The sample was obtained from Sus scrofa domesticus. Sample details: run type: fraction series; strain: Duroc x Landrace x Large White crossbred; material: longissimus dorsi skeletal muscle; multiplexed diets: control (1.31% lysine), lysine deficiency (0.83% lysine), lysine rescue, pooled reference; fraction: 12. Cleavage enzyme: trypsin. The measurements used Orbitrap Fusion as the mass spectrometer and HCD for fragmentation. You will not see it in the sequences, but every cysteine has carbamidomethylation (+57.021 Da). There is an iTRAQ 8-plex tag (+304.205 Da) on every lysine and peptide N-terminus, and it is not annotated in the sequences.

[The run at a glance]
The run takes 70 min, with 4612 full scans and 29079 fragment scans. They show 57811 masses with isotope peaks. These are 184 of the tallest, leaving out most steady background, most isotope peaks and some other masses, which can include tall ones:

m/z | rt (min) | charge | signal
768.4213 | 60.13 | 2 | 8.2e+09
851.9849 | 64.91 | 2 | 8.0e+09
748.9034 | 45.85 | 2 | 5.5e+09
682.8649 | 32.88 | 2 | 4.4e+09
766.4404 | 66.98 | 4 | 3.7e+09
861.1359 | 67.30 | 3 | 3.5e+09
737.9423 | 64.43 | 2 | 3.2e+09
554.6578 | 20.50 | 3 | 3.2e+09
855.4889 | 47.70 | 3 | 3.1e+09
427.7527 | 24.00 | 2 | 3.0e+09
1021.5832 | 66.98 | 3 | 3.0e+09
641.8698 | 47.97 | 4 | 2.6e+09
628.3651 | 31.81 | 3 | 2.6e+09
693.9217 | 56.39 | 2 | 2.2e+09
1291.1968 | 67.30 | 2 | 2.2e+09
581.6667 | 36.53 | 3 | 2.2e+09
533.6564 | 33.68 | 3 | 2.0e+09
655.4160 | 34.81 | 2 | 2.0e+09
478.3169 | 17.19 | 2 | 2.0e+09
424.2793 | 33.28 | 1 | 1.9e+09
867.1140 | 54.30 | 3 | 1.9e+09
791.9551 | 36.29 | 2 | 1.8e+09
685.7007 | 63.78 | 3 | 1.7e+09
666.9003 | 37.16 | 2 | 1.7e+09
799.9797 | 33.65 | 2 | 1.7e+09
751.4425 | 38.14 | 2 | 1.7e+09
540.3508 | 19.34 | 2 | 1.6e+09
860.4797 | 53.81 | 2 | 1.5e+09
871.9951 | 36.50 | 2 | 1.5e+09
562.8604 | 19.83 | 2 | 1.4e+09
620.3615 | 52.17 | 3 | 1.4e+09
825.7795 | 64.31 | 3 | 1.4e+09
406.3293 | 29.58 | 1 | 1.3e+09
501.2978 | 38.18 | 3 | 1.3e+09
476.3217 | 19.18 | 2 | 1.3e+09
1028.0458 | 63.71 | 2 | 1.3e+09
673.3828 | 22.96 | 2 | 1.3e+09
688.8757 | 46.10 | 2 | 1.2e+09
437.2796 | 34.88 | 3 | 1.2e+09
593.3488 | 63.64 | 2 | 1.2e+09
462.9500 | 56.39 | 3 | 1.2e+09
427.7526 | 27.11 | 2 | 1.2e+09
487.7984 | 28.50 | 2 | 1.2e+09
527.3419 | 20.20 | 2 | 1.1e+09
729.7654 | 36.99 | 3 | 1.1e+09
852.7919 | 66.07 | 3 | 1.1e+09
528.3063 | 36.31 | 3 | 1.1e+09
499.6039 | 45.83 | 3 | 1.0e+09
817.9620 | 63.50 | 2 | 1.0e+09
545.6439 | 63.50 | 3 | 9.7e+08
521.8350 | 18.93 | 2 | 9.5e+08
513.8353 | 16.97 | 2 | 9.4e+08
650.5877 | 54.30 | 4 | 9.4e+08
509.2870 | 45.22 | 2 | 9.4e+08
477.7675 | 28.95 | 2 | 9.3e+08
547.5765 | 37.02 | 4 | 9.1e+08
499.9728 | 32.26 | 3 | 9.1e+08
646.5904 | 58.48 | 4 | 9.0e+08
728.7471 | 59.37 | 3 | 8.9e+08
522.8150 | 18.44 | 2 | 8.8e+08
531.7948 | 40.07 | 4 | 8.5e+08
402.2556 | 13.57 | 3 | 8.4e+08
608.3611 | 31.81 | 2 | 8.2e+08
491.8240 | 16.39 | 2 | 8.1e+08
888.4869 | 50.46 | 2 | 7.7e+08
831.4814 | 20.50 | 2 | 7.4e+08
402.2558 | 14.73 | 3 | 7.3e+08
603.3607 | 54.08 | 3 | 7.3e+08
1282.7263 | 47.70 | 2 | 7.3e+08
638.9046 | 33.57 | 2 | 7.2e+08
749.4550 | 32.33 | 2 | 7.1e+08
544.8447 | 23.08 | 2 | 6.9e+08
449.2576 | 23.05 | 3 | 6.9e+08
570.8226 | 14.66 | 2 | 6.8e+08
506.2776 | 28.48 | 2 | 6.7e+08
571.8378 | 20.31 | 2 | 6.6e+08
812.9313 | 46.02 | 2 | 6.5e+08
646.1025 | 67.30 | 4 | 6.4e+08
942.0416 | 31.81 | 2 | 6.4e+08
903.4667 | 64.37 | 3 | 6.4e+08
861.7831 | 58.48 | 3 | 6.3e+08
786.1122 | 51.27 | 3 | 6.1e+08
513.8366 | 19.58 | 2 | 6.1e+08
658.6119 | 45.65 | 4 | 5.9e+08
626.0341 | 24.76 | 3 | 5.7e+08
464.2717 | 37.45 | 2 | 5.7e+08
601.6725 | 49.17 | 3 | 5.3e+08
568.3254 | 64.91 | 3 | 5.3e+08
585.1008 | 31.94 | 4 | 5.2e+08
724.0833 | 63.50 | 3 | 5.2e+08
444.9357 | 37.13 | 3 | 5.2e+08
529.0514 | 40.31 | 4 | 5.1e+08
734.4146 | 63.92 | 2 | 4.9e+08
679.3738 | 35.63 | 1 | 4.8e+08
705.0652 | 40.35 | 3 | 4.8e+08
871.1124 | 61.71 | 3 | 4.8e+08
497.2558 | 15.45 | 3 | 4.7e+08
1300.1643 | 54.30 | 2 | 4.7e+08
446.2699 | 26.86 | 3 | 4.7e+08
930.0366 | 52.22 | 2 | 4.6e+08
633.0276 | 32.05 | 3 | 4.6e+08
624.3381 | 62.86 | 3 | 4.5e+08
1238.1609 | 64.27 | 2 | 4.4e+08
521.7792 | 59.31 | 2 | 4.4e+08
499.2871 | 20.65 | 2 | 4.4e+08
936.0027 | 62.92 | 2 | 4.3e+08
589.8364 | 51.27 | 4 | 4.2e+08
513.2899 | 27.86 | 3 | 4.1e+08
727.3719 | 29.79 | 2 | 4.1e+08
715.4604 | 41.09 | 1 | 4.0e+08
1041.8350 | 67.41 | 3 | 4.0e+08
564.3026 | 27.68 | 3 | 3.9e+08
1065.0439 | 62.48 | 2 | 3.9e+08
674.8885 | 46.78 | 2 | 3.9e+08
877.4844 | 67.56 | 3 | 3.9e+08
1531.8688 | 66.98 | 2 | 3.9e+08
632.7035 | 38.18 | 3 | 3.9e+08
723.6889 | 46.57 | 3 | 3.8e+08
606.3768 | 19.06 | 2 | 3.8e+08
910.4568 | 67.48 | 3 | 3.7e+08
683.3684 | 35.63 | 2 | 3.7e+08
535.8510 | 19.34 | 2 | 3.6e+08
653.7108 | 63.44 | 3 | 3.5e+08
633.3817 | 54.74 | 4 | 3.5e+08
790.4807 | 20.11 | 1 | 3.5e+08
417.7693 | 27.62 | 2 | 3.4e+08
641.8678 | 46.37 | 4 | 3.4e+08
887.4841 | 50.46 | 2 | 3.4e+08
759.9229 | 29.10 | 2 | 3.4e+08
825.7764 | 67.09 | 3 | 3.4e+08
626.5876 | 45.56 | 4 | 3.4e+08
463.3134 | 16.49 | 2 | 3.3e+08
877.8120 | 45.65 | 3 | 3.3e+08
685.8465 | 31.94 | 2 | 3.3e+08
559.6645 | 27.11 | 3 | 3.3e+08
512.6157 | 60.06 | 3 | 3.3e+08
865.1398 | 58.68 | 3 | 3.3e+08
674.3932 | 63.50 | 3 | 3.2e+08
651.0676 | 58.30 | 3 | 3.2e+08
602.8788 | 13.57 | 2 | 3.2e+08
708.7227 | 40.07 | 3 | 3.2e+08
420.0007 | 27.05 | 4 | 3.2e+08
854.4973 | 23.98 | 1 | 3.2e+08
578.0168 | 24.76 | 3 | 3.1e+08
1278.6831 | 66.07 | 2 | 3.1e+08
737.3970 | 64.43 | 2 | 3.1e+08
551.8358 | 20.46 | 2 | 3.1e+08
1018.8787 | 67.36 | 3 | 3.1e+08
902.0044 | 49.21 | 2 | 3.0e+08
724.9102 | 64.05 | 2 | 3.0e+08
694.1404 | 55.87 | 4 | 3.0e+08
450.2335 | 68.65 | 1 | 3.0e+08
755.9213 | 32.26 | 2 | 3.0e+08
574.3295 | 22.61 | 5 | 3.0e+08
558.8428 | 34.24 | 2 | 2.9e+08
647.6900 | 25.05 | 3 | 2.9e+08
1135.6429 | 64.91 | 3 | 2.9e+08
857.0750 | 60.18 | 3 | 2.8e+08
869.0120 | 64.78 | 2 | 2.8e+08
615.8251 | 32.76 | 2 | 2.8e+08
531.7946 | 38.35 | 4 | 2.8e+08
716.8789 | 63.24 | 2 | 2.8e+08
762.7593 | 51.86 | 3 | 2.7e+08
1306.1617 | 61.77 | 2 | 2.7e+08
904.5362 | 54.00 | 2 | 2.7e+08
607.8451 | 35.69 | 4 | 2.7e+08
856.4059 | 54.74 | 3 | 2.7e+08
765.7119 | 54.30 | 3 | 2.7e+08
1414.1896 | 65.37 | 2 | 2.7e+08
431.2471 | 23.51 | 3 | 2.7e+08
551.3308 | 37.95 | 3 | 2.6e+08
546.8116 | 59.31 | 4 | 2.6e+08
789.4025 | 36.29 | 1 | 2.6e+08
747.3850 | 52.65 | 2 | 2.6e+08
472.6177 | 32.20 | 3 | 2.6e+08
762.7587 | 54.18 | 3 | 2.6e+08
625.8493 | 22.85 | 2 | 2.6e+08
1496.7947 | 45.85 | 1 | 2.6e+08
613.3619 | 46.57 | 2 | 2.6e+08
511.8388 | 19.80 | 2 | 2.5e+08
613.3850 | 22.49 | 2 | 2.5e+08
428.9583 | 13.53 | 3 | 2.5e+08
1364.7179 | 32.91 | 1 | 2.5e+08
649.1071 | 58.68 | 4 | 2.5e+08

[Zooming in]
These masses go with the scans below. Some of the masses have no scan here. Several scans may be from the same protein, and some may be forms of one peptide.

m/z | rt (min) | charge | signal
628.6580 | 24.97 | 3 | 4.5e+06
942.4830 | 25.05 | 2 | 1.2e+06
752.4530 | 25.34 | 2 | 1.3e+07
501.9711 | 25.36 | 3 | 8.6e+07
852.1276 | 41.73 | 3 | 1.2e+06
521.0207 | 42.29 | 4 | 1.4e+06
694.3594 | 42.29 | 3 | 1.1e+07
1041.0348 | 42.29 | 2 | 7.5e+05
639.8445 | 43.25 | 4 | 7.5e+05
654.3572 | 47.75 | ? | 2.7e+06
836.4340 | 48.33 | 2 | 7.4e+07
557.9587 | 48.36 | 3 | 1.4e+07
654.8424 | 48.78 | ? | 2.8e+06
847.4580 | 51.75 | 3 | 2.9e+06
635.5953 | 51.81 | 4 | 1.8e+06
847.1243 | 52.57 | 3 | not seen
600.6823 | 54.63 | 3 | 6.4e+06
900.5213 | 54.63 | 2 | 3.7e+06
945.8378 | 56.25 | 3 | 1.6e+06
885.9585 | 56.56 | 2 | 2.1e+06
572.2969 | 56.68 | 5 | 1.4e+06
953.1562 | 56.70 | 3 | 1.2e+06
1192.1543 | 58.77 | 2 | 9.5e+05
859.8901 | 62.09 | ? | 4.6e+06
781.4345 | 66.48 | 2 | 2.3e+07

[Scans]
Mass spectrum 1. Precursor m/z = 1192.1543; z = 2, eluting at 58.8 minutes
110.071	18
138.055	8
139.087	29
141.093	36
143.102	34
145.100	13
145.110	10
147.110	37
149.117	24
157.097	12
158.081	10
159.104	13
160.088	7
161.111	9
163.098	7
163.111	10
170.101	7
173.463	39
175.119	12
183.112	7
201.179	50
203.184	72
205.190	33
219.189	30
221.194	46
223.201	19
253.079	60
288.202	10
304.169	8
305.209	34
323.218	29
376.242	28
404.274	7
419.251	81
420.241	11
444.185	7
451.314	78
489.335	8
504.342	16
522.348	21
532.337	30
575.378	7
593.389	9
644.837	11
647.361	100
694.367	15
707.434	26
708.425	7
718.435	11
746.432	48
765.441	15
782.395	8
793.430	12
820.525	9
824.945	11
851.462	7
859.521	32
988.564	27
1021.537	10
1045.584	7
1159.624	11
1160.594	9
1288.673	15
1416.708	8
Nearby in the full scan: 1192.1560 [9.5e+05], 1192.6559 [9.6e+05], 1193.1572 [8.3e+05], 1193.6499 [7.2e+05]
What each peak is: 451.314 = y1, 522.348 = y2, 593.389 = y3, 707.434 = y4, 820.525 = y5, 419.251 = b1, 532.337 = b2, 647.361 = b3, 746.432 = b4, 859.521 = b5, 988.564 = b6, 1045.584 = b7, 1159.624 = b8, 1288.673 = b9, 1416.708 = b10, 575.378 = y3-18, 504.342 = a2, 718.435 = a4
Suggested sequence: NIDVLEGNEQFINAAK [near certain]
From: Trypsin (P00761)

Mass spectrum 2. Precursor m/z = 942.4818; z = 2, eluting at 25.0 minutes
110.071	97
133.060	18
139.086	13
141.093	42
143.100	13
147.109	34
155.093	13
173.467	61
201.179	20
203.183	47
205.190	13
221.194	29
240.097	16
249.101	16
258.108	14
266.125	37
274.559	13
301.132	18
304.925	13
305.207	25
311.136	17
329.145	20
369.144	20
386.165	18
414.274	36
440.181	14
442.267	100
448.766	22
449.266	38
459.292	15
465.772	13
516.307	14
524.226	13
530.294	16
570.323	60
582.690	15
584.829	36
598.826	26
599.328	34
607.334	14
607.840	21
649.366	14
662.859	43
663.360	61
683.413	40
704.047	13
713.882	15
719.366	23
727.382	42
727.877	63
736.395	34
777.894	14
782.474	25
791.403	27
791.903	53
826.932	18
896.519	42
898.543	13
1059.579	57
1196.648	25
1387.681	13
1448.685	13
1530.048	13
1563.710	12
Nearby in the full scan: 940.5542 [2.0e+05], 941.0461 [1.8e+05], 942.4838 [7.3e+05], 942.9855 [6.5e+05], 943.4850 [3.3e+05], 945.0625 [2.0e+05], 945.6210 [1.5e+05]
What each peak is: 133.060 = y1, 442.267 = b1, 570.323 = b2, 683.413 = b3, 782.474 = b4, 896.519 = b5, 1059.579 = b6, 530.294 = b6^2, 1196.648 = b7, 598.826 = b7^2, 662.859 = b8^2, 727.382 = b9^2, 791.403 = b10^2, 826.932 = b11^2, 414.274 = a1, 311.136 = int(EQA-18), 329.145 = int(EQA), 386.165 = int(QEQ), 110.071 = imm. H, 599.328 = b7^2 13C, 663.360 = b8^2 13C, 727.877 = b9^2 13C
Suggested sequence: HQLVNYHQEQAVN [near certain]
From: Glycogen debranching enzyme (A0A8D2C351)

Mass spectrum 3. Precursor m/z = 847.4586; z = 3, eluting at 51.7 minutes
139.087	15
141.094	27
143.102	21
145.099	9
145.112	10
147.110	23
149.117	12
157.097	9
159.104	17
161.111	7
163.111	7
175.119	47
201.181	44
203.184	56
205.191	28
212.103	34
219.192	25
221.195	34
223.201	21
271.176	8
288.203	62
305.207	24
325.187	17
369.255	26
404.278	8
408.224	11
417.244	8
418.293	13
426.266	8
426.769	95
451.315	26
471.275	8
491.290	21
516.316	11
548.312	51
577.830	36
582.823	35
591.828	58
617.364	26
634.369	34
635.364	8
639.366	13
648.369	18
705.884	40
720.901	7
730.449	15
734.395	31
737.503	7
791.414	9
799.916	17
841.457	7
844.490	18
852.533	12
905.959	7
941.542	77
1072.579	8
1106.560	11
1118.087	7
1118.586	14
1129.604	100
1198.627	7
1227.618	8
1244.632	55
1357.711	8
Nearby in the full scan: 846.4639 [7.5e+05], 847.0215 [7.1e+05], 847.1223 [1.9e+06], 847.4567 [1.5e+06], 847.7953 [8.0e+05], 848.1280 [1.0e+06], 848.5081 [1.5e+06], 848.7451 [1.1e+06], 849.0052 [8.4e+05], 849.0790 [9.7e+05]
What each peak is: 175.119 = y1, 288.203 = y2, 417.244 = y3, 516.316 = y4, 617.364 = y5, 730.449 = y6, 844.490 = y7, 941.542 = y8, 471.275 = y8^2, 1072.579 = y9, 1129.604 = y10, 1244.632 = y11, 1357.711 = y12, 737.503 = b1, 369.255 = b1^2, 852.533 = b2, 426.769 = b2^2, 491.290 = b3^2, 548.312 = b4^2, 591.828 = b5^2, 648.369 = b6^2, 705.884 = b7^2, 734.395 = b8^2, 799.916 = b9^2, 271.176 = y2-17, 1227.618 = y11-17, 582.823 = b5-18^2, 639.366 = b6-18^2, 791.414 = b9-17^2, 1118.087 = b15-17^2, 841.457 = prec-17^3, 212.103 = int(PN), 325.187 = int(PNI), 1118.586 = b15-17^2 13C
Suggested sequence: KDENSIN[Deamidated]GMPNITVEIR at M+1 [very likely]
From: Glycogen debranching enzyme (A0A8D2C351)

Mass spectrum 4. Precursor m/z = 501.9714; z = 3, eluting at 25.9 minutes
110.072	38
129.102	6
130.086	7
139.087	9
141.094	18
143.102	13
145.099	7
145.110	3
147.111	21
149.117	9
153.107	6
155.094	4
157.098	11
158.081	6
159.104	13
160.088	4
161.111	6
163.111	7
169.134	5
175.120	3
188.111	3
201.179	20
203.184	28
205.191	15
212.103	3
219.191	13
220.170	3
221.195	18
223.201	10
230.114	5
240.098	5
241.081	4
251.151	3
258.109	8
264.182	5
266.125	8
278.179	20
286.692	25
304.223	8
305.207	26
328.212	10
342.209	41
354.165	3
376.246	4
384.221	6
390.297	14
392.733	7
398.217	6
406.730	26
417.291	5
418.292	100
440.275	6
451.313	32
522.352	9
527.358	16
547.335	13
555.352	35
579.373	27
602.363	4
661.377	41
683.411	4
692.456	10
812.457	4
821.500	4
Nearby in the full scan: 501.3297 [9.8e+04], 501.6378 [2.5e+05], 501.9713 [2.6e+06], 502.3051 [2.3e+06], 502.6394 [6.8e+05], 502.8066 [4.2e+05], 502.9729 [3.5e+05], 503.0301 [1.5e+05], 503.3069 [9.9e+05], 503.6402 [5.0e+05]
What each peak is: 451.313 = y1, 522.352 = y2, 579.373 = y3, 692.456 = y4, 821.500 = y5, 418.292 = b1, 555.352 = b2, 278.179 = b2^2, 683.411 = b3, 342.209 = b3^2, 812.457 = b4, 406.730 = b4^2, 398.217 = b4-17^2, 390.297 = a1, 527.358 = a2, 230.114 = int(QE-28), 240.098 = int(QE-18), 258.109 = int(QE), 266.125 = int(HQ), 110.072 = imm. H
Suggested sequence: LHQELGAK [near certain]
From: Glycogen debranching enzyme (A0A8D2C351)

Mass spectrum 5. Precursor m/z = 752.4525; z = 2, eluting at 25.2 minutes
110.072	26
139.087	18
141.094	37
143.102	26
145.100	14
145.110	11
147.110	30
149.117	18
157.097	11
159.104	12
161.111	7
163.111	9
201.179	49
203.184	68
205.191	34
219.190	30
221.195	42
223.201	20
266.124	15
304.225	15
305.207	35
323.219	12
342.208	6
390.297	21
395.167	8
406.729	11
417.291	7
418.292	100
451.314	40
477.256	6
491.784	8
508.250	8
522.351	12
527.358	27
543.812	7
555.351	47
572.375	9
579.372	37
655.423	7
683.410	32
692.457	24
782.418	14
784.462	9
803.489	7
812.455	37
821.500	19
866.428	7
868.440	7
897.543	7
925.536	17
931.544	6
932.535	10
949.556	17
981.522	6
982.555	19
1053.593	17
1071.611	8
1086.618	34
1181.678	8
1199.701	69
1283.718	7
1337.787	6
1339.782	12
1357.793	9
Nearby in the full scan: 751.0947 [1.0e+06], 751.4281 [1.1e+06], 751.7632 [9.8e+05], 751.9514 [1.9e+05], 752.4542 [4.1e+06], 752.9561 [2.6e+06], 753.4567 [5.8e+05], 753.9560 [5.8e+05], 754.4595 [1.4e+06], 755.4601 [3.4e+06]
The same neutral mass as scan 4, in a different charge state. Shared peaks include scan 4's b3, b4, b4^2, y1, y2, y3, y4 and y5.
What each peak is: 451.314 = y1, 522.351 = y2, 579.372 = y3, 692.457 = y4, 821.500 = y5, 949.556 = y6, 1086.618 = y7, 543.812 = y7^2, 418.292 = b1, 555.351 = b2, 683.410 = b3, 812.455 = b4, 406.729 = b4^2, 925.536 = b5, 982.555 = b6, 491.784 = b6^2, 1053.593 = b7, 803.489 = y5-18, 931.544 = y6-18, 932.535 = y6-17, 390.297 = a1, 527.358 = a2, 655.423 = a3, 784.462 = a4, 897.543 = a5, 266.124 = int(HQ), 395.167 = int(HQE), 508.250 = int(HQEL), 110.072 = imm. H
Suggested sequence: LHQELGAK [near certain]
From: Glycogen debranching enzyme (A0A8D2C351)

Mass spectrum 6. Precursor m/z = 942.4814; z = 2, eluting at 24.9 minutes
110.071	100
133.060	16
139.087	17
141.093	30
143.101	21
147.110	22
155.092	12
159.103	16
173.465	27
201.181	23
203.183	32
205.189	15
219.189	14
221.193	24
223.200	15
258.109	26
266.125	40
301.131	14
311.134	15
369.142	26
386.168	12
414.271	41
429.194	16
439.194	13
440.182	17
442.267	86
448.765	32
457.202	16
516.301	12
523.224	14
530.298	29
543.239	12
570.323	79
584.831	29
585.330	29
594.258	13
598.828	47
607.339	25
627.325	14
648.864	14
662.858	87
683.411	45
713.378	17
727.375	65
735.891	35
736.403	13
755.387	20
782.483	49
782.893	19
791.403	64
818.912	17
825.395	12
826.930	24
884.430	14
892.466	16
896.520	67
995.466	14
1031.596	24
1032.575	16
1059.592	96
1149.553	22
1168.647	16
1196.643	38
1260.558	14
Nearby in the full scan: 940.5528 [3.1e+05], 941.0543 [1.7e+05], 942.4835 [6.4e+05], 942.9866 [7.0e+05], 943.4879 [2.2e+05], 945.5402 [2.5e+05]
The same precursor as scan 2 and at about the same time. The peaks in common include scan 2's b6^2, b7, b7^2, b8^2, b9^2, b10^2, b11^2 and y1.
What each peak is: 133.060 = y1, 825.395 = y7, 442.267 = b1, 570.323 = b2, 683.411 = b3, 782.483 = b4, 896.520 = b5, 1059.592 = b6, 530.298 = b6^2, 1196.643 = b7, 598.828 = b7^2, 662.858 = b8^2, 727.375 = b9^2, 791.403 = b10^2, 826.930 = b11^2, 543.239 = y5-17, 782.893 = b10-17^2, 414.271 = a1, 1031.596 = a6, 1168.647 = a7, 258.109 = int(QE), 266.125 = int(HQ), 301.131 = int(YH), 386.168 = int(QEQ), 457.202 = int(QEQA), 523.224 = int(HQEQ), 110.071 = imm. H
Suggested sequence: HQLVNYHQEQAVN [near certain]
From: Glycogen debranching enzyme (A0A8D2C351)

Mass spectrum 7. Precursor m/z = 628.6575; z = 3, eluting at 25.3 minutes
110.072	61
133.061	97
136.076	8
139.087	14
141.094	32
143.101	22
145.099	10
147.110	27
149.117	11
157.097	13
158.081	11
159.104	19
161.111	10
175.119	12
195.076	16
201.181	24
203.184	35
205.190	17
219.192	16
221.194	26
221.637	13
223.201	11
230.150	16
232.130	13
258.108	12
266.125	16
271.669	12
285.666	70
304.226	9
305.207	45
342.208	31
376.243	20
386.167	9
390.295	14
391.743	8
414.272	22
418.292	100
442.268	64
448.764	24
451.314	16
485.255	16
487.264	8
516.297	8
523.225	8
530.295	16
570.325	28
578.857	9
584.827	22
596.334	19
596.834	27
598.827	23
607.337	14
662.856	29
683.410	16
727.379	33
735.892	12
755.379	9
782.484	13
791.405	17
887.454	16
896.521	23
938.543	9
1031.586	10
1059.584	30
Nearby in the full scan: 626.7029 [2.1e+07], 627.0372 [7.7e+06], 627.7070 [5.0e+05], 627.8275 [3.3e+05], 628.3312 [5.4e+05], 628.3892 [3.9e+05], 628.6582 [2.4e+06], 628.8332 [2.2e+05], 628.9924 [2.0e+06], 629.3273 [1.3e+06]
Same neutral mass as scan 2, in a different charge state and at about the same time. The peaks in common include that scan's b5, b6, b6^2, b7^2, b8^2, b9^2, b10^2 and y1.
What each peak is: 133.061 = y1, 232.130 = y2, 442.268 = b1, 221.637 = b1^2, 570.325 = b2, 285.666 = b2^2, 683.410 = b3, 342.208 = b3^2, 782.484 = b4, 391.743 = b4^2, 896.521 = b5, 448.764 = b5^2, 1059.584 = b6, 530.295 = b6^2, 598.827 = b7^2, 662.856 = b8^2, 727.379 = b9^2, 791.405 = b10^2, 414.272 = a1, 1031.586 = a6, 258.108 = int(QE), 266.125 = int(HQ), 386.167 = int(QEQ), 523.225 = int(HQEQ), 110.072 = imm. H, 136.076 = imm. Y
Suggested sequence: HQLVNYHQEQAVN [near certain]
From: Glycogen debranching enzyme (A0A8D2C351)

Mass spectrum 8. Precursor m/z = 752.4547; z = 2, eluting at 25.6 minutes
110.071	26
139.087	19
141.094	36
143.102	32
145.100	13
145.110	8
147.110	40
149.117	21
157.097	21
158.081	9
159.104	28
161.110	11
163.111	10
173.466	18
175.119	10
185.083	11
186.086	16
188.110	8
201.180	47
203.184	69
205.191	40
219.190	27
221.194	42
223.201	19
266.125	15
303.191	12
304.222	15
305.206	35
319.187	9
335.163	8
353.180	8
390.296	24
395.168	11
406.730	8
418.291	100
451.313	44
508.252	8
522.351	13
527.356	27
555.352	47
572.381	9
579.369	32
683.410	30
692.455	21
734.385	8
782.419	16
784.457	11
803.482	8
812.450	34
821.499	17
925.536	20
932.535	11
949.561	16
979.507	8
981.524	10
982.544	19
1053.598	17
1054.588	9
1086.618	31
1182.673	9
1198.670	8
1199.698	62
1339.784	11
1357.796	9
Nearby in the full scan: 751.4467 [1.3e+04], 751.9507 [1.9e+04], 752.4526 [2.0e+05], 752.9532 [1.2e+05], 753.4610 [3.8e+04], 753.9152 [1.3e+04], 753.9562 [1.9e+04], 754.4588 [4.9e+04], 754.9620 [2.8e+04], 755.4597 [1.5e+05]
Same neutral mass as scan 4, in a different charge state and at about the same time. Recurring here: that scan's b3, b4, b4^2, y1, y2, y3, y4 and y5.
What each peak is: 451.313 = y1, 522.351 = y2, 579.369 = y3, 692.455 = y4, 821.499 = y5, 949.561 = y6, 1086.618 = y7, 418.291 = b1, 555.352 = b2, 683.410 = b3, 812.450 = b4, 406.730 = b4^2, 925.536 = b5, 982.544 = b6, 1053.598 = b7, 803.482 = y5-18, 932.535 = y6-17, 390.296 = a1, 527.356 = a2, 784.457 = a4, 508.252 = int(HQEL), 110.071 = imm. H
Suggested sequence: LHQELGAK [near certain]
From: Glycogen debranching enzyme (A0A8D2C351)

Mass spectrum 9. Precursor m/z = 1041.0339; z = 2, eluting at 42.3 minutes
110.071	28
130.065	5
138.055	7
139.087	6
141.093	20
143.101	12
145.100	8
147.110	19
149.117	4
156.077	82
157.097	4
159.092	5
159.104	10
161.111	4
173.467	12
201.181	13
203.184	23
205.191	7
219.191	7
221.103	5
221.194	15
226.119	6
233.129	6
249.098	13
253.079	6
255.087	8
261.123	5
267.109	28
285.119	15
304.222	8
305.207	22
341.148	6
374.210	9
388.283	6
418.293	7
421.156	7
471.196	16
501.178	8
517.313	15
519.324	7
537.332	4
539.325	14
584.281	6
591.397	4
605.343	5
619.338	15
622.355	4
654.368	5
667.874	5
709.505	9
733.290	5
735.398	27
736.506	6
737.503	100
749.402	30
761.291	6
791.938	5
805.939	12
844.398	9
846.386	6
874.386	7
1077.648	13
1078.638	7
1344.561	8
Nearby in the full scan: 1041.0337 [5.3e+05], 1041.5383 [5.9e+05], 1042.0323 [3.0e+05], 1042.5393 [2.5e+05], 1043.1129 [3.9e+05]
What each peak is: 156.077 = y1, 285.119 = y2, 471.196 = y3, 584.281 = y4, 844.398 = y6, 1344.561 = y10, 737.503 = b1, 1077.648 = b4, 619.338 = b5^2, 667.874 = b6^2, 749.402 = b7^2, 805.939 = b8^2, 267.109 = y2-18, 709.505 = a1, 226.119 = int(PQ), 233.129 = int(PY-28), 261.123 = int(PY), 501.178 = int(PQDC), 761.291 = int(PQDCPY), 110.071 = imm. H, 159.092 = imm. W
Suggested sequence: KPQDCPYLWEH [near certain]
From: Glycogen debranching enzyme (A0A8D2C351)

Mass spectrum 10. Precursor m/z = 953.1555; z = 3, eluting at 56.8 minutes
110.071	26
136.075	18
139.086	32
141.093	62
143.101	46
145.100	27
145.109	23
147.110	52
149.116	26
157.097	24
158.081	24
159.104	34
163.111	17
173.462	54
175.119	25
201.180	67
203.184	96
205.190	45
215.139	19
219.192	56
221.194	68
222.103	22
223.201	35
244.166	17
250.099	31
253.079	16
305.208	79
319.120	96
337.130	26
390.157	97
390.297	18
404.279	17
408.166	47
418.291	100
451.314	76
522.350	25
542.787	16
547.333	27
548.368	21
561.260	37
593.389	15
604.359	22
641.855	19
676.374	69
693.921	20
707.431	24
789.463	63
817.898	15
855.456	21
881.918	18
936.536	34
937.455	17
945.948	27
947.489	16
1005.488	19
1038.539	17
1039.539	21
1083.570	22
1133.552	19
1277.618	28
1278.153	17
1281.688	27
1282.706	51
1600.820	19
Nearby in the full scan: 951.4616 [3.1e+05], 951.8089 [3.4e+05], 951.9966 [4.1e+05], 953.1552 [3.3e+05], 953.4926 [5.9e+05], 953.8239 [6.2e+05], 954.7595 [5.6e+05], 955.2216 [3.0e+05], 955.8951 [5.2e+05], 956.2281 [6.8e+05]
Relative to scan 1, this peptide measures about 474.15 Da heavier. Shared peaks include that scan's y1, y2, y3 and y4.
What each peak is: 451.314 = y1, 522.350 = y2, 593.389 = y3, 707.431 = y4, 418.291 = b1, 604.359 = b3, 855.456 = b5, 1083.570 = b7, 881.918 = b13^2, 945.948 = b14^2, 390.297 = a1, 947.489 = prec-17^3, 110.071 = imm. H
Suggested sequence: LGEHNIDVLEGNEQFINAAK and a potassium ion in place of a proton (+37.956 Da), position not fixed by the fragments [very likely]
From: Trypsin (P00761)

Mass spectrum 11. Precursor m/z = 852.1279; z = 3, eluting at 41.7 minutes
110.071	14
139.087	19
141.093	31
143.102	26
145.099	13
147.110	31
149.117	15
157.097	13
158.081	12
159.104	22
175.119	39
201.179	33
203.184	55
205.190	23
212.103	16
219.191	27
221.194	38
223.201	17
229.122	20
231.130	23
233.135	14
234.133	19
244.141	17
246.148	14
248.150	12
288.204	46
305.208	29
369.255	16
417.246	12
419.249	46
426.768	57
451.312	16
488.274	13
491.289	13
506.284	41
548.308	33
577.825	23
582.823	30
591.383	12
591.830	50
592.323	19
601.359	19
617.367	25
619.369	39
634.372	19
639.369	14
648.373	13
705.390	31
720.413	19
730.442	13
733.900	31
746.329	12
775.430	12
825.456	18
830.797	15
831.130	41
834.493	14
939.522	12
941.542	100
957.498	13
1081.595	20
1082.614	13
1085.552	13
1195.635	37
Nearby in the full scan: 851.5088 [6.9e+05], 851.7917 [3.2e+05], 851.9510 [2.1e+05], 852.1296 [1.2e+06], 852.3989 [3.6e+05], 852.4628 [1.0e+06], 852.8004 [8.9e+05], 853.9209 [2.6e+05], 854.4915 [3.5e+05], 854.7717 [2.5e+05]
What each peak is: 175.119 = y1, 288.204 = y2, 417.246 = y3, 617.367 = y5, 730.442 = y6, 941.542 = y8, 369.255 = b1^2, 426.768 = b2^2, 491.289 = b3^2, 548.308 = b4^2, 591.830 = b5^2, 648.373 = b6^2, 705.390 = b7^2, 733.900 = b8^2, 1081.595 = y10-64, 1195.635 = y11-64, 582.823 = b5-18^2, 639.369 = b6-18^2, 830.797 = prec-64^3, 831.130 = prec-64^3 13C
Suggested sequence: KDENSINGM[Oxidation]PNITVEIR [near certain]
From: Glycogen debranching enzyme (A0A8D2C351)

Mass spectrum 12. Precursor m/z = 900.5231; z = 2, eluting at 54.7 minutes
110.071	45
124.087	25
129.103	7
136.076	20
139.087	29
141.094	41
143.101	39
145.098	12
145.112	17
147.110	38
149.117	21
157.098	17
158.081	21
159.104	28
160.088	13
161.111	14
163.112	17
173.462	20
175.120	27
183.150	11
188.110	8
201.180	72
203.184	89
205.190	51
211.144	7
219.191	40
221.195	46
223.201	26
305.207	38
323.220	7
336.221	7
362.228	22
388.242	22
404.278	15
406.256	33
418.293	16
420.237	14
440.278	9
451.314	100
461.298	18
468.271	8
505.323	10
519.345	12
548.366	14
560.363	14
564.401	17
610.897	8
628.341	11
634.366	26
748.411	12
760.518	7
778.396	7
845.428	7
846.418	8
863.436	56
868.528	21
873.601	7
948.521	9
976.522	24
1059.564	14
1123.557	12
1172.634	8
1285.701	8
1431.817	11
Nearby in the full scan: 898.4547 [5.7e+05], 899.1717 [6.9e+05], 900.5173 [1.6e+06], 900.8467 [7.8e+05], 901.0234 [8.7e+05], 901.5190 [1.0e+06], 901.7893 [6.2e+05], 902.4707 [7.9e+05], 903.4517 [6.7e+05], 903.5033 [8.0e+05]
What each peak is: 451.314 = y1, 564.401 = y2, 406.256 = b1, 519.345 = b2, 634.366 = b3, 748.411 = b4, 863.436 = b5, 976.522 = b6, 1123.557 = b7, 760.518 = y4-64, 873.601 = y5-64, 845.428 = b5-18, 846.418 = b5-17, 1059.564 = b7-64, 1172.634 = b8-64, 948.521 = a6
Suggested sequence: TLDNDIM[Oxidation]LIK [near certain]
From: Trypsin (P00761)

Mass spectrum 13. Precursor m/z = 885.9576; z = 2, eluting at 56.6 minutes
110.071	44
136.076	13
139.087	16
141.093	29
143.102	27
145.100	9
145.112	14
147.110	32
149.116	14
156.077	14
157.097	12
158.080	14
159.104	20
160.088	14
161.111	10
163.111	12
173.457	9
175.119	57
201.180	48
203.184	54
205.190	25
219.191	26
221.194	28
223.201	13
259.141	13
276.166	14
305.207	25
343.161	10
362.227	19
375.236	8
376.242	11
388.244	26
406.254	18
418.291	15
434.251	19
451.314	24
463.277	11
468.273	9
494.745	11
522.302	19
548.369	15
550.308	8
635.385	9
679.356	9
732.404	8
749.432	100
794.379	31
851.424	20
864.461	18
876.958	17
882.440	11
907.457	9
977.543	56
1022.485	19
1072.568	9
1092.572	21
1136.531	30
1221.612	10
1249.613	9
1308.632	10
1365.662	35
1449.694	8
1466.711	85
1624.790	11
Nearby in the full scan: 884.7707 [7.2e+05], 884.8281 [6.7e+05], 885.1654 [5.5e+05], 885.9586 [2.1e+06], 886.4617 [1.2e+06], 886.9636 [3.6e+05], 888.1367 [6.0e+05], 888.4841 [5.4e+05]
What each peak is: 175.119 = y1, 276.166 = y2, 375.236 = y3, 522.302 = y4, 635.385 = y5, 749.432 = y6, 864.461 = y7, 977.543 = y8, 1092.572 = y9, 1221.612 = y10, 1308.632 = y11, 1365.662 = y12, 406.254 = b1, 463.277 = b2, 550.308 = b3, 679.356 = b4, 794.379 = b5, 907.457 = b6, 1022.485 = b7, 1136.531 = b8, 1249.613 = b9, 259.141 = y2-17, 732.404 = y6-17, 876.958 = prec-18^2, 343.161 = int(LDN)
Suggested sequence: TGSEDLDNIFVTR [near certain]
From: Glycogen debranching enzyme (A0A8D2C351)

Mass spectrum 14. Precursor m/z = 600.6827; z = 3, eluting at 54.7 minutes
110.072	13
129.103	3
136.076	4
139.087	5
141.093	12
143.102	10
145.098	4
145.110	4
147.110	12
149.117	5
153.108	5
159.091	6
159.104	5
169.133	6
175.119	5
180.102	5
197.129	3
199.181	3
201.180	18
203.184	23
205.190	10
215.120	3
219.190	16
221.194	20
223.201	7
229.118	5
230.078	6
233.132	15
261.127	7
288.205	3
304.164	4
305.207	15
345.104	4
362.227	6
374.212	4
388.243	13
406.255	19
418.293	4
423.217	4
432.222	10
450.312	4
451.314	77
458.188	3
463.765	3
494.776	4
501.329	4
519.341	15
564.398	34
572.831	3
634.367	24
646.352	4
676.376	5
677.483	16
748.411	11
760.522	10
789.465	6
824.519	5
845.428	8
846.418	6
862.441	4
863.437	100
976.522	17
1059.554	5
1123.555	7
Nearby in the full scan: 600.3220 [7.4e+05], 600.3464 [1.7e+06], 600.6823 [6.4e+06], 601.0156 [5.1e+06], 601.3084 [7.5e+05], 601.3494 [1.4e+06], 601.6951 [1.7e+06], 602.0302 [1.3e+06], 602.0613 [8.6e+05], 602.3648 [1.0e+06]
The same neutral mass as scan 12, in a different charge state and at about the same time. Recurring here: scan 12's b2, b3, b4, b5, b6, b7, y1 and y2.
What each peak is: 451.314 = y1, 564.398 = y2, 677.483 = y3, 824.519 = y4, 406.255 = b1, 519.341 = b2, 634.367 = b3, 748.411 = b4, 863.437 = b5, 976.522 = b6, 1123.555 = b7, 760.522 = y4-64, 501.329 = b2-18, 845.428 = b5-18, 846.418 = b5-17, 1059.554 = b7-64, 229.118 = int(LD), 230.078 = int(DN), 233.132 = int(IM[Oxidation]-28), 261.127 = int(IM[Oxidation]), 345.104 = int(DND), 458.188 = int(LDND)
Suggested sequence: TLDNDIM[Oxidation]LIK [near certain]
From: Trypsin (P00761)

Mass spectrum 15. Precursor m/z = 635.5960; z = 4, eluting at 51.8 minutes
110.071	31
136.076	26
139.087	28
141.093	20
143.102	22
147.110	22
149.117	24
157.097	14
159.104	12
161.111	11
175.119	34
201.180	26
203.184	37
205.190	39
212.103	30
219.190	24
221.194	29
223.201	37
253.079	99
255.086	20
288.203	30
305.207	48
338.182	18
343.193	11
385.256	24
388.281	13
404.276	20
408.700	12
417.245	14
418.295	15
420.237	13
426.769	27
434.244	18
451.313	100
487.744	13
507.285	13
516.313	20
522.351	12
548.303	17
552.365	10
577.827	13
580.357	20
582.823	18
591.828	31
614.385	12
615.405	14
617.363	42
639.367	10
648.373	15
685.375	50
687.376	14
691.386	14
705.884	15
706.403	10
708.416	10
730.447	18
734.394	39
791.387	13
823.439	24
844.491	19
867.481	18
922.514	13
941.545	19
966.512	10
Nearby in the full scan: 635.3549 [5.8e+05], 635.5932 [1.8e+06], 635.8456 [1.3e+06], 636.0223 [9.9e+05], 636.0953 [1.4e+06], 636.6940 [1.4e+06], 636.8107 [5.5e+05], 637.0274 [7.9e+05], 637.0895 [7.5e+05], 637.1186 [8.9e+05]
Against scan 11, this peptide measures about 15.01 Da lighter. Shared peaks include that scan's b5^2, b6^2, y1, y2, y3, y5, y6 and y8.
What each peak is: 175.119 = y1, 288.203 = y2, 417.245 = y3, 516.313 = y4, 617.363 = y5, 730.447 = y6, 844.491 = y7, 941.545 = y8, 426.769 = b2^2, 591.828 = b5^2, 648.373 = b6^2, 705.884 = b7^2, 734.394 = b8^2, 582.823 = b5-18^2, 639.367 = b6-18^2
Suggested sequence: KDENSIN[Deamidated]GMPNITVEIR [very likely]
From: Glycogen debranching enzyme (A0A8D2C351)

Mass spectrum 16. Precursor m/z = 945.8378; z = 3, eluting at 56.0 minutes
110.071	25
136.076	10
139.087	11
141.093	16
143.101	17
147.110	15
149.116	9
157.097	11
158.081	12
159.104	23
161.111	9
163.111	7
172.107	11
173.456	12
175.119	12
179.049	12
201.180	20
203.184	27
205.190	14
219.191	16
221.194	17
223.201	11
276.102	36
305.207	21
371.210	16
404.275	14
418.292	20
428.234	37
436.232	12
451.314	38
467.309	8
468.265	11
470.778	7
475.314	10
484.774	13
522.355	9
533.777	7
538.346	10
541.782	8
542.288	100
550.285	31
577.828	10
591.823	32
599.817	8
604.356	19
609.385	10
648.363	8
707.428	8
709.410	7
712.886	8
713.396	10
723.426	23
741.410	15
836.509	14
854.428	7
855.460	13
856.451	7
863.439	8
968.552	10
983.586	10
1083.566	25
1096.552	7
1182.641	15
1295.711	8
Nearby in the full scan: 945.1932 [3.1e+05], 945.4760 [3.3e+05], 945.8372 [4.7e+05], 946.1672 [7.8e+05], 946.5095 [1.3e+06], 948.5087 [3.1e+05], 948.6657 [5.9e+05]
What each peak is: none made
Suggested sequence: unassigned

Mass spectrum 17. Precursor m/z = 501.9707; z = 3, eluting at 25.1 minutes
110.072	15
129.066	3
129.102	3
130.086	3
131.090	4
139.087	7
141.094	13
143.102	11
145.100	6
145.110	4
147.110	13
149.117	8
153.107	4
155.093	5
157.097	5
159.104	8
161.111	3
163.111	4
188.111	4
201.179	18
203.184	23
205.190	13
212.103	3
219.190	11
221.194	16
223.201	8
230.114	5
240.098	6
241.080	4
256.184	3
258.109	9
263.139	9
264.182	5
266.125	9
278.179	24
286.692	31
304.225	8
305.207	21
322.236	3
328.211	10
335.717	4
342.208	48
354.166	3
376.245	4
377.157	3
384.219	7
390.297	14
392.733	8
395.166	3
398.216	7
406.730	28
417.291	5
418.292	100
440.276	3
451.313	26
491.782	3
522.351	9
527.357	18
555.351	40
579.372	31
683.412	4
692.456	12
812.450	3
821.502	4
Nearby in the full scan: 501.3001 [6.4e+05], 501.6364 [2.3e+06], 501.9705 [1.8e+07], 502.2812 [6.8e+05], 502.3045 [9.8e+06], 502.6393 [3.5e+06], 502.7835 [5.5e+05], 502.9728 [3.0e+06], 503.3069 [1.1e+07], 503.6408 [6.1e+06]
Same neutral mass as scan 5, at another charge and at about the same time. Recurring here: scan 5's b4, b4^2, b6^2, y1, y2, y3, y4 and y5.
What each peak is: 451.313 = y1, 522.351 = y2, 579.372 = y3, 692.456 = y4, 821.502 = y5, 418.292 = b1, 555.351 = b2, 278.179 = b2^2, 683.412 = b3, 342.208 = b3^2, 812.450 = b4, 406.730 = b4^2, 491.782 = b6^2, 398.216 = b4-17^2, 390.297 = a1, 527.357 = a2, 129.066 = int(GA), 230.114 = int(QE-28), 240.098 = int(QE-18), 258.109 = int(QE), 266.125 = int(HQ), 377.157 = int(HQE-18), 395.166 = int(HQE), 110.072 = imm. H
Suggested sequence: LHQELGAK [near certain]
From: Glycogen debranching enzyme (A0A8D2C351)

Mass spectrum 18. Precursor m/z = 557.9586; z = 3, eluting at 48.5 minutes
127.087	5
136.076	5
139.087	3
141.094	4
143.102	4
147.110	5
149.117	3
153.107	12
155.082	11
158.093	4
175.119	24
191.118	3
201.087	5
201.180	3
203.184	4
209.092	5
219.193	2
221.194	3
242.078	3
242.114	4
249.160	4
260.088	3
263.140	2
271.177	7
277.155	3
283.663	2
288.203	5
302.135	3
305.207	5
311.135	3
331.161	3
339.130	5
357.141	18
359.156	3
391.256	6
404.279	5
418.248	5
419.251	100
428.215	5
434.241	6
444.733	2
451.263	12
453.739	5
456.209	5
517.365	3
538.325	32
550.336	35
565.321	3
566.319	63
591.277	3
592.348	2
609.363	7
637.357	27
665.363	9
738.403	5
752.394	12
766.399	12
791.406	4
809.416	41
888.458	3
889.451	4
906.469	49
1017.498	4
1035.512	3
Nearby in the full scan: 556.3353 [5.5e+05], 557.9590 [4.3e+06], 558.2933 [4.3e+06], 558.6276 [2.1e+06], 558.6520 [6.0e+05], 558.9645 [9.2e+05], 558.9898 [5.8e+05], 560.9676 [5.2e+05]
What each peak is: 175.119 = y1, 288.203 = y2, 451.263 = y3, 550.336 = y4, 665.363 = y5, 752.394 = y6, 809.416 = y7, 906.469 = y8, 453.739 = y8^2, 1035.512 = y9, 566.319 = b2, 637.357 = b3, 766.399 = b4, 158.093 = y1-17, 271.177 = y2-17, 434.241 = y3-17, 791.406 = y7-18, 888.458 = y8-18, 444.733 = y8-18^2, 1017.498 = y9-18, 538.325 = a2, 609.363 = a3, 127.087 = int(PG-28), 155.082 = int(PG), 201.087 = int(AE), 242.078 = int(GSD-18), 242.114 = int(PGS), 249.160 = int(YL-28), 260.088 = int(GSD), 263.140 = int(VY), 277.155 = int(YL), 302.135 = int(SDV), 357.141 = int(PGSD), 359.156 = int(GSDV), 456.209 = int(PGSDV), 136.076 = imm. Y
Suggested sequence: NFAEPGSDVYLR [near certain]
From: Glycogen debranching enzyme (A0A8D2C351)

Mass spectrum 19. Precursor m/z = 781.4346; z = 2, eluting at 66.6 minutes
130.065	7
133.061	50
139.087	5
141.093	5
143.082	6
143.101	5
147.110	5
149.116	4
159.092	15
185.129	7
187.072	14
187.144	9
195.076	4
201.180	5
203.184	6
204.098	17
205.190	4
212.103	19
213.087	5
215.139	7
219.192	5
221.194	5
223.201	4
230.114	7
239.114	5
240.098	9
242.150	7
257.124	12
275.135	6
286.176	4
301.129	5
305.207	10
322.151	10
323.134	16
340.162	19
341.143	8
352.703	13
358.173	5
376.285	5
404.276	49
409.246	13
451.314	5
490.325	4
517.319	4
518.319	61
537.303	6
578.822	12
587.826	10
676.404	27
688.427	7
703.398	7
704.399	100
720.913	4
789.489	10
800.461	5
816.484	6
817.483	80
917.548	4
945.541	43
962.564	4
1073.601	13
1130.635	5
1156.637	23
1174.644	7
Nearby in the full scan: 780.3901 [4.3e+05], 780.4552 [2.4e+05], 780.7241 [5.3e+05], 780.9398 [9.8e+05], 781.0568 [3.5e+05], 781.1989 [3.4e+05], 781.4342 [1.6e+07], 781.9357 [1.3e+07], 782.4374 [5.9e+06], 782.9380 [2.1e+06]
What each peak is: 133.061 = y1, 204.098 = y2, 275.135 = y3, 404.276 = b1, 518.319 = b2, 704.399 = b3, 817.483 = b4, 945.541 = b5, 1073.601 = b6, 1174.644 = b7, 187.072 = y2-17, 257.124 = y3-18, 800.461 = b4-17, 1156.637 = b7-18, 376.285 = a1, 490.325 = a2, 676.404 = a3, 789.489 = a4, 917.548 = a5, 143.082 = int(AA), 185.129 = int(IA), 187.144 = int(TI-28), 212.103 = int(QT-18), 215.139 = int(TI), 230.114 = int(QT), 242.150 = int(IQ), 286.176 = int(TIA), 301.129 = int(NW), 340.162 = int(QQT-18), 358.173 = int(QQT), 159.092 = imm. W
Suggested sequence: VNWIQQTIAAN [near certain]
From: Trypsin (P00761)

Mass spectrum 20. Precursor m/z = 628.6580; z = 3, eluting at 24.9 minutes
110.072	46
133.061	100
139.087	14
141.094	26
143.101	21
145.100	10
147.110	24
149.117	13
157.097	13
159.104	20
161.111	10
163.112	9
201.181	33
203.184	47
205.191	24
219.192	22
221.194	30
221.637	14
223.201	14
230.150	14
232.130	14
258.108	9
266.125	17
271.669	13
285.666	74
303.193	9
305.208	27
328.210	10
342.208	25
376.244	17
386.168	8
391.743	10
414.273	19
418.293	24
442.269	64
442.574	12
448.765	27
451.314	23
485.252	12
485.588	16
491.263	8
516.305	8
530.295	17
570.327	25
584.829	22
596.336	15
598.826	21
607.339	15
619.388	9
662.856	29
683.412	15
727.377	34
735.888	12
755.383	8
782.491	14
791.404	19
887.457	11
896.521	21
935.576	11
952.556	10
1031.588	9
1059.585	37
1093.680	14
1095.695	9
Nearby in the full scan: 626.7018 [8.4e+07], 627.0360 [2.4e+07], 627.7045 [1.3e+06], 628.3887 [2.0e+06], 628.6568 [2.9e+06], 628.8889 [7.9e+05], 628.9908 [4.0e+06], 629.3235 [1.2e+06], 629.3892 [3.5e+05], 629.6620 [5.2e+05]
Same precursor as scan 7 and at about the same time. The peaks in common include scan 7's b6, b6^2, b7^2, b8^2, b9^2, b10^2, y1 and y2.
What each peak is: 133.061 = y1, 232.130 = y2, 442.269 = b1, 221.637 = b1^2, 570.327 = b2, 285.666 = b2^2, 683.412 = b3, 342.208 = b3^2, 782.491 = b4, 391.743 = b4^2, 896.521 = b5, 448.765 = b5^2, 1059.585 = b6, 530.295 = b6^2, 598.826 = b7^2, 662.856 = b8^2, 727.377 = b9^2, 791.404 = b10^2, 414.273 = a1, 1031.588 = a6, 258.108 = int(QE), 266.125 = int(HQ), 386.168 = int(QEQ), 110.072 = imm. H
Suggested sequence: HQLVNYHQEQAVN [near certain]
From: Glycogen debranching enzyme (A0A8D2C351)

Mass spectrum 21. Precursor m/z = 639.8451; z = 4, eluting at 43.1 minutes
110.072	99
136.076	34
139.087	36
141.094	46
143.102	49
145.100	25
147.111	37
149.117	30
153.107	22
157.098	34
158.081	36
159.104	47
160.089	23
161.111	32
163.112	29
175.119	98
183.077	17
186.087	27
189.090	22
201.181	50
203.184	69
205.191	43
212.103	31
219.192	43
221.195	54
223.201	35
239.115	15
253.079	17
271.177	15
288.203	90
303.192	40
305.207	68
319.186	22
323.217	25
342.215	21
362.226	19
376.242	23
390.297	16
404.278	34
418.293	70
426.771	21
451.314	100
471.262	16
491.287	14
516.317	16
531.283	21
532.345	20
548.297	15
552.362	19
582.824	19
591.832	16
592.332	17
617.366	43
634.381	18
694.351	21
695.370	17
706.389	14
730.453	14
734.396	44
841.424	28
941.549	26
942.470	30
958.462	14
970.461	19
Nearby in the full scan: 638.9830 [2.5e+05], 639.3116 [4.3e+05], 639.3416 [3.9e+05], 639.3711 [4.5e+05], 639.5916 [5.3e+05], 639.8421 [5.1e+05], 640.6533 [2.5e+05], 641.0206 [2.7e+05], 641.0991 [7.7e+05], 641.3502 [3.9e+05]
What each peak is: 175.119 = y1, 288.203 = y2, 516.317 = y4, 617.366 = y5, 730.453 = y6, 941.549 = y8, 426.771 = b2^2, 491.287 = b3^2, 591.832 = b5^2, 734.396 = b8^2, 271.177 = y2-17, 582.824 = b5-18^2, 592.332 = b5^2 13C
Suggested sequence: KDENSIN[Deamidated]GM[Oxidation]PNITVEIR at M+1 [likely] or KDEN[Deamidated]SINGM[Oxidation]PNITVEIR at M+1 [long shot]
From: Glycogen debranching enzyme (A0A8D2C351)

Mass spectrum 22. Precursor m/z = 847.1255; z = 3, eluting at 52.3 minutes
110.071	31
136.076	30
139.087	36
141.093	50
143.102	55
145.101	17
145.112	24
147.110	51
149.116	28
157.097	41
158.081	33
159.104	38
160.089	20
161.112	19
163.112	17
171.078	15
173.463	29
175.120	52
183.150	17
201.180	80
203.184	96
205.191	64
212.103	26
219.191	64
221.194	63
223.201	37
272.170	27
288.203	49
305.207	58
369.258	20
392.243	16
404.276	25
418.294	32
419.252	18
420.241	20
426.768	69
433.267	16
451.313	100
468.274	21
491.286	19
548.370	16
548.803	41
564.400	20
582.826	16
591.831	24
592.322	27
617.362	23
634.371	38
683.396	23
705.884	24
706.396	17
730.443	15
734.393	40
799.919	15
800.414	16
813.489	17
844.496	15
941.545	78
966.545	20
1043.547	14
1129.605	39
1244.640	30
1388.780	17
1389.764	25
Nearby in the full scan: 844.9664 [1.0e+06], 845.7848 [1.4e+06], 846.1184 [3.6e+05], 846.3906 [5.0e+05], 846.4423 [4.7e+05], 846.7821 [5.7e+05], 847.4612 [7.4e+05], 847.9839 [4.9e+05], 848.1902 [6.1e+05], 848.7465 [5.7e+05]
Same neutral mass as scan 15, at another charge and at about the same time. Shared peaks include scan 15's b7^2, b8^2, y1, y2, y5, y6, y7 and y8.
What each peak is: 175.120 = y1, 288.203 = y2, 617.362 = y5, 730.443 = y6, 844.496 = y7, 941.545 = y8, 1129.605 = y10, 1244.640 = y11, 369.258 = b1^2, 426.768 = b2^2, 491.286 = b3^2, 591.831 = b5^2, 705.884 = b7^2, 734.393 = b8^2, 799.919 = b9^2, 582.826 = b5-18^2, 800.414 = b9^2 13C
Suggested sequence: KDENSIN[Deamidated]GMPNITVEIR [toss-up] or KDEN[Deamidated]SINGMPNITVEIR [toss-up]
From: Glycogen debranching enzyme (A0A8D2C351)

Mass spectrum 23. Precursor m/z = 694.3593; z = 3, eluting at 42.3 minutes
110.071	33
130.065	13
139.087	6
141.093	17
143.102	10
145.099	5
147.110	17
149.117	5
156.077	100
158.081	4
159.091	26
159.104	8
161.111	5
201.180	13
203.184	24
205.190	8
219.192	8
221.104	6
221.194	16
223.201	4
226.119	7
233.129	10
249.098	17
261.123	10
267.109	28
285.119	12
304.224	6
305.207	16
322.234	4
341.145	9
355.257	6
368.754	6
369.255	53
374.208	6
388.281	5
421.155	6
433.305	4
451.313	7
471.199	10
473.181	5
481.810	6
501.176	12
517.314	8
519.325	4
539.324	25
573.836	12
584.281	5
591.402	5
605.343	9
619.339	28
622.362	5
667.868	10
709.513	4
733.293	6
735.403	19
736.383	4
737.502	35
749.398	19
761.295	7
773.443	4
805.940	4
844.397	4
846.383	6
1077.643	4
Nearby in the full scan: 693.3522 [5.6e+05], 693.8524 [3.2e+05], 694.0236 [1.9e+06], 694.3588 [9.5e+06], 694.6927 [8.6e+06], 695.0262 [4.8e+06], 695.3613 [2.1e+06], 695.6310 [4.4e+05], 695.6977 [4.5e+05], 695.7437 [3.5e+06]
Same neutral mass as scan 9, in a different charge state and at about the same time. Recurring here: that scan's b6^2, b7^2, b8^2, y1, y2, y3, y4 and y6.
What each peak is: 156.077 = y1, 285.119 = y2, 471.199 = y3, 584.281 = y4, 844.397 = y6, 737.502 = b1, 369.255 = b1^2, 481.810 = b3^2, 1077.643 = b4, 539.324 = b4^2, 619.339 = b5^2, 667.868 = b6^2, 749.398 = b7^2, 805.940 = b8^2, 267.109 = y2-18, 709.513 = a1, 226.119 = int(PQ), 233.129 = int(PY-28), 261.123 = int(PY), 341.145 = int(PQD), 374.208 = int(PYL), 421.155 = int(CPY), 501.176 = int(PQDC), 110.071 = imm. H, 159.091 = imm. W
Suggested sequence: KPQDCPYLWEH [near certain]
From: Glycogen debranching enzyme (A0A8D2C351)

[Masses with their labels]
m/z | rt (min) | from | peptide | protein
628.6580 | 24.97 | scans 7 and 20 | HQLVNYHQEQAVN | Glycogen debranching enzyme (A0A8D2C351)
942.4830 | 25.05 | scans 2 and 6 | HQLVNYHQEQAVN | Glycogen debranching enzyme (A0A8D2C351)
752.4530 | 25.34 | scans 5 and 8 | LHQELGAK | Glycogen debranching enzyme (A0A8D2C351)
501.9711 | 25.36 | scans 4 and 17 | LHQELGAK | Glycogen debranching enzyme (A0A8D2C351)
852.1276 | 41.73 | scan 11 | KDENSINGM[Oxidation]PNITVEIR | Glycogen debranching enzyme (A0A8D2C351)
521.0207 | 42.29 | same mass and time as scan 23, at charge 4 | KPQDCPYLWEH | Glycogen debranching enzyme (A0A8D2C351)
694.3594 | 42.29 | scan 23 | KPQDCPYLWEH | Glycogen debranching enzyme (A0A8D2C351)
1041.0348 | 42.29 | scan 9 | KPQDCPYLWEH | Glycogen debranching enzyme (A0A8D2C351)
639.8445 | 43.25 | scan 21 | KDENSIN[Deamidated]GM[Oxidation]PNITVEIR at M+1 (uncertain) | Glycogen debranching enzyme (A0A8D2C351)
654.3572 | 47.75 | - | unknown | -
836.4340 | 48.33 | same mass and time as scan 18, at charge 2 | NFAEPGSDVYLR | Glycogen debranching enzyme (A0A8D2C351)
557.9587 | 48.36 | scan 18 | NFAEPGSDVYLR | Glycogen debranching enzyme (A0A8D2C351)
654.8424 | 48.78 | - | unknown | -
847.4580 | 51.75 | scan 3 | KDENSIN[Deamidated]GMPNITVEIR at M+1 | Glycogen debranching enzyme (A0A8D2C351)
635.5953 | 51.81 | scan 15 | KDENSIN[Deamidated]GMPNITVEIR | Glycogen debranching enzyme (A0A8D2C351)
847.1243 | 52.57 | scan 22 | KDENSIN[Deamidated]GMPNITVEIR (site uncertain) | Glycogen debranching enzyme (A0A8D2C351)
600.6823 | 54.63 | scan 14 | TLDNDIM[Oxidation]LIK | Trypsin (P00761)
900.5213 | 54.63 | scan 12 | TLDNDIM[Oxidation]LIK | Trypsin (P00761)
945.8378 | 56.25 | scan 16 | unknown | -
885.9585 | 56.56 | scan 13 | TGSEDLDNIFVTR | Glycogen debranching enzyme (A0A8D2C351)
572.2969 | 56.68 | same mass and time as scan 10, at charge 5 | LGEHNIDVLEGNEQFINAAK with a potassium ion in place of a proton (+37.956 Da) (unlocalised) | Trypsin (P00761)
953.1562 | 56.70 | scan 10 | LGEHNIDVLEGNEQFINAAK with a potassium ion in place of a proton (+37.956 Da) (unlocalised) | Trypsin (P00761)
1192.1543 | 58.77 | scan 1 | NIDVLEGNEQFINAAK | Trypsin (P00761)
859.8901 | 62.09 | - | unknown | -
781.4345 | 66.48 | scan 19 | VNWIQQTIAAN | Trypsin (P00761)

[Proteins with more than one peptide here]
- Scans 1, 10, 12, 14 and 19: 4 peptides of Trypsin (P00761). These scans cover residues 58-77, 88-97 and 221-231 of its 231 residues.
- Scans 2, 3, 4, 5, 6, 7, 8, 9, 11, 13, 15, 17, 18, 20, 21, 22 and 23: 6 peptides of Glycogen debranching enzyme (A0A8D2C351). These scans cover residues 395-407, 479-490, 507-517, 567-579, 717-724 and 800-816 of its 1541 residues.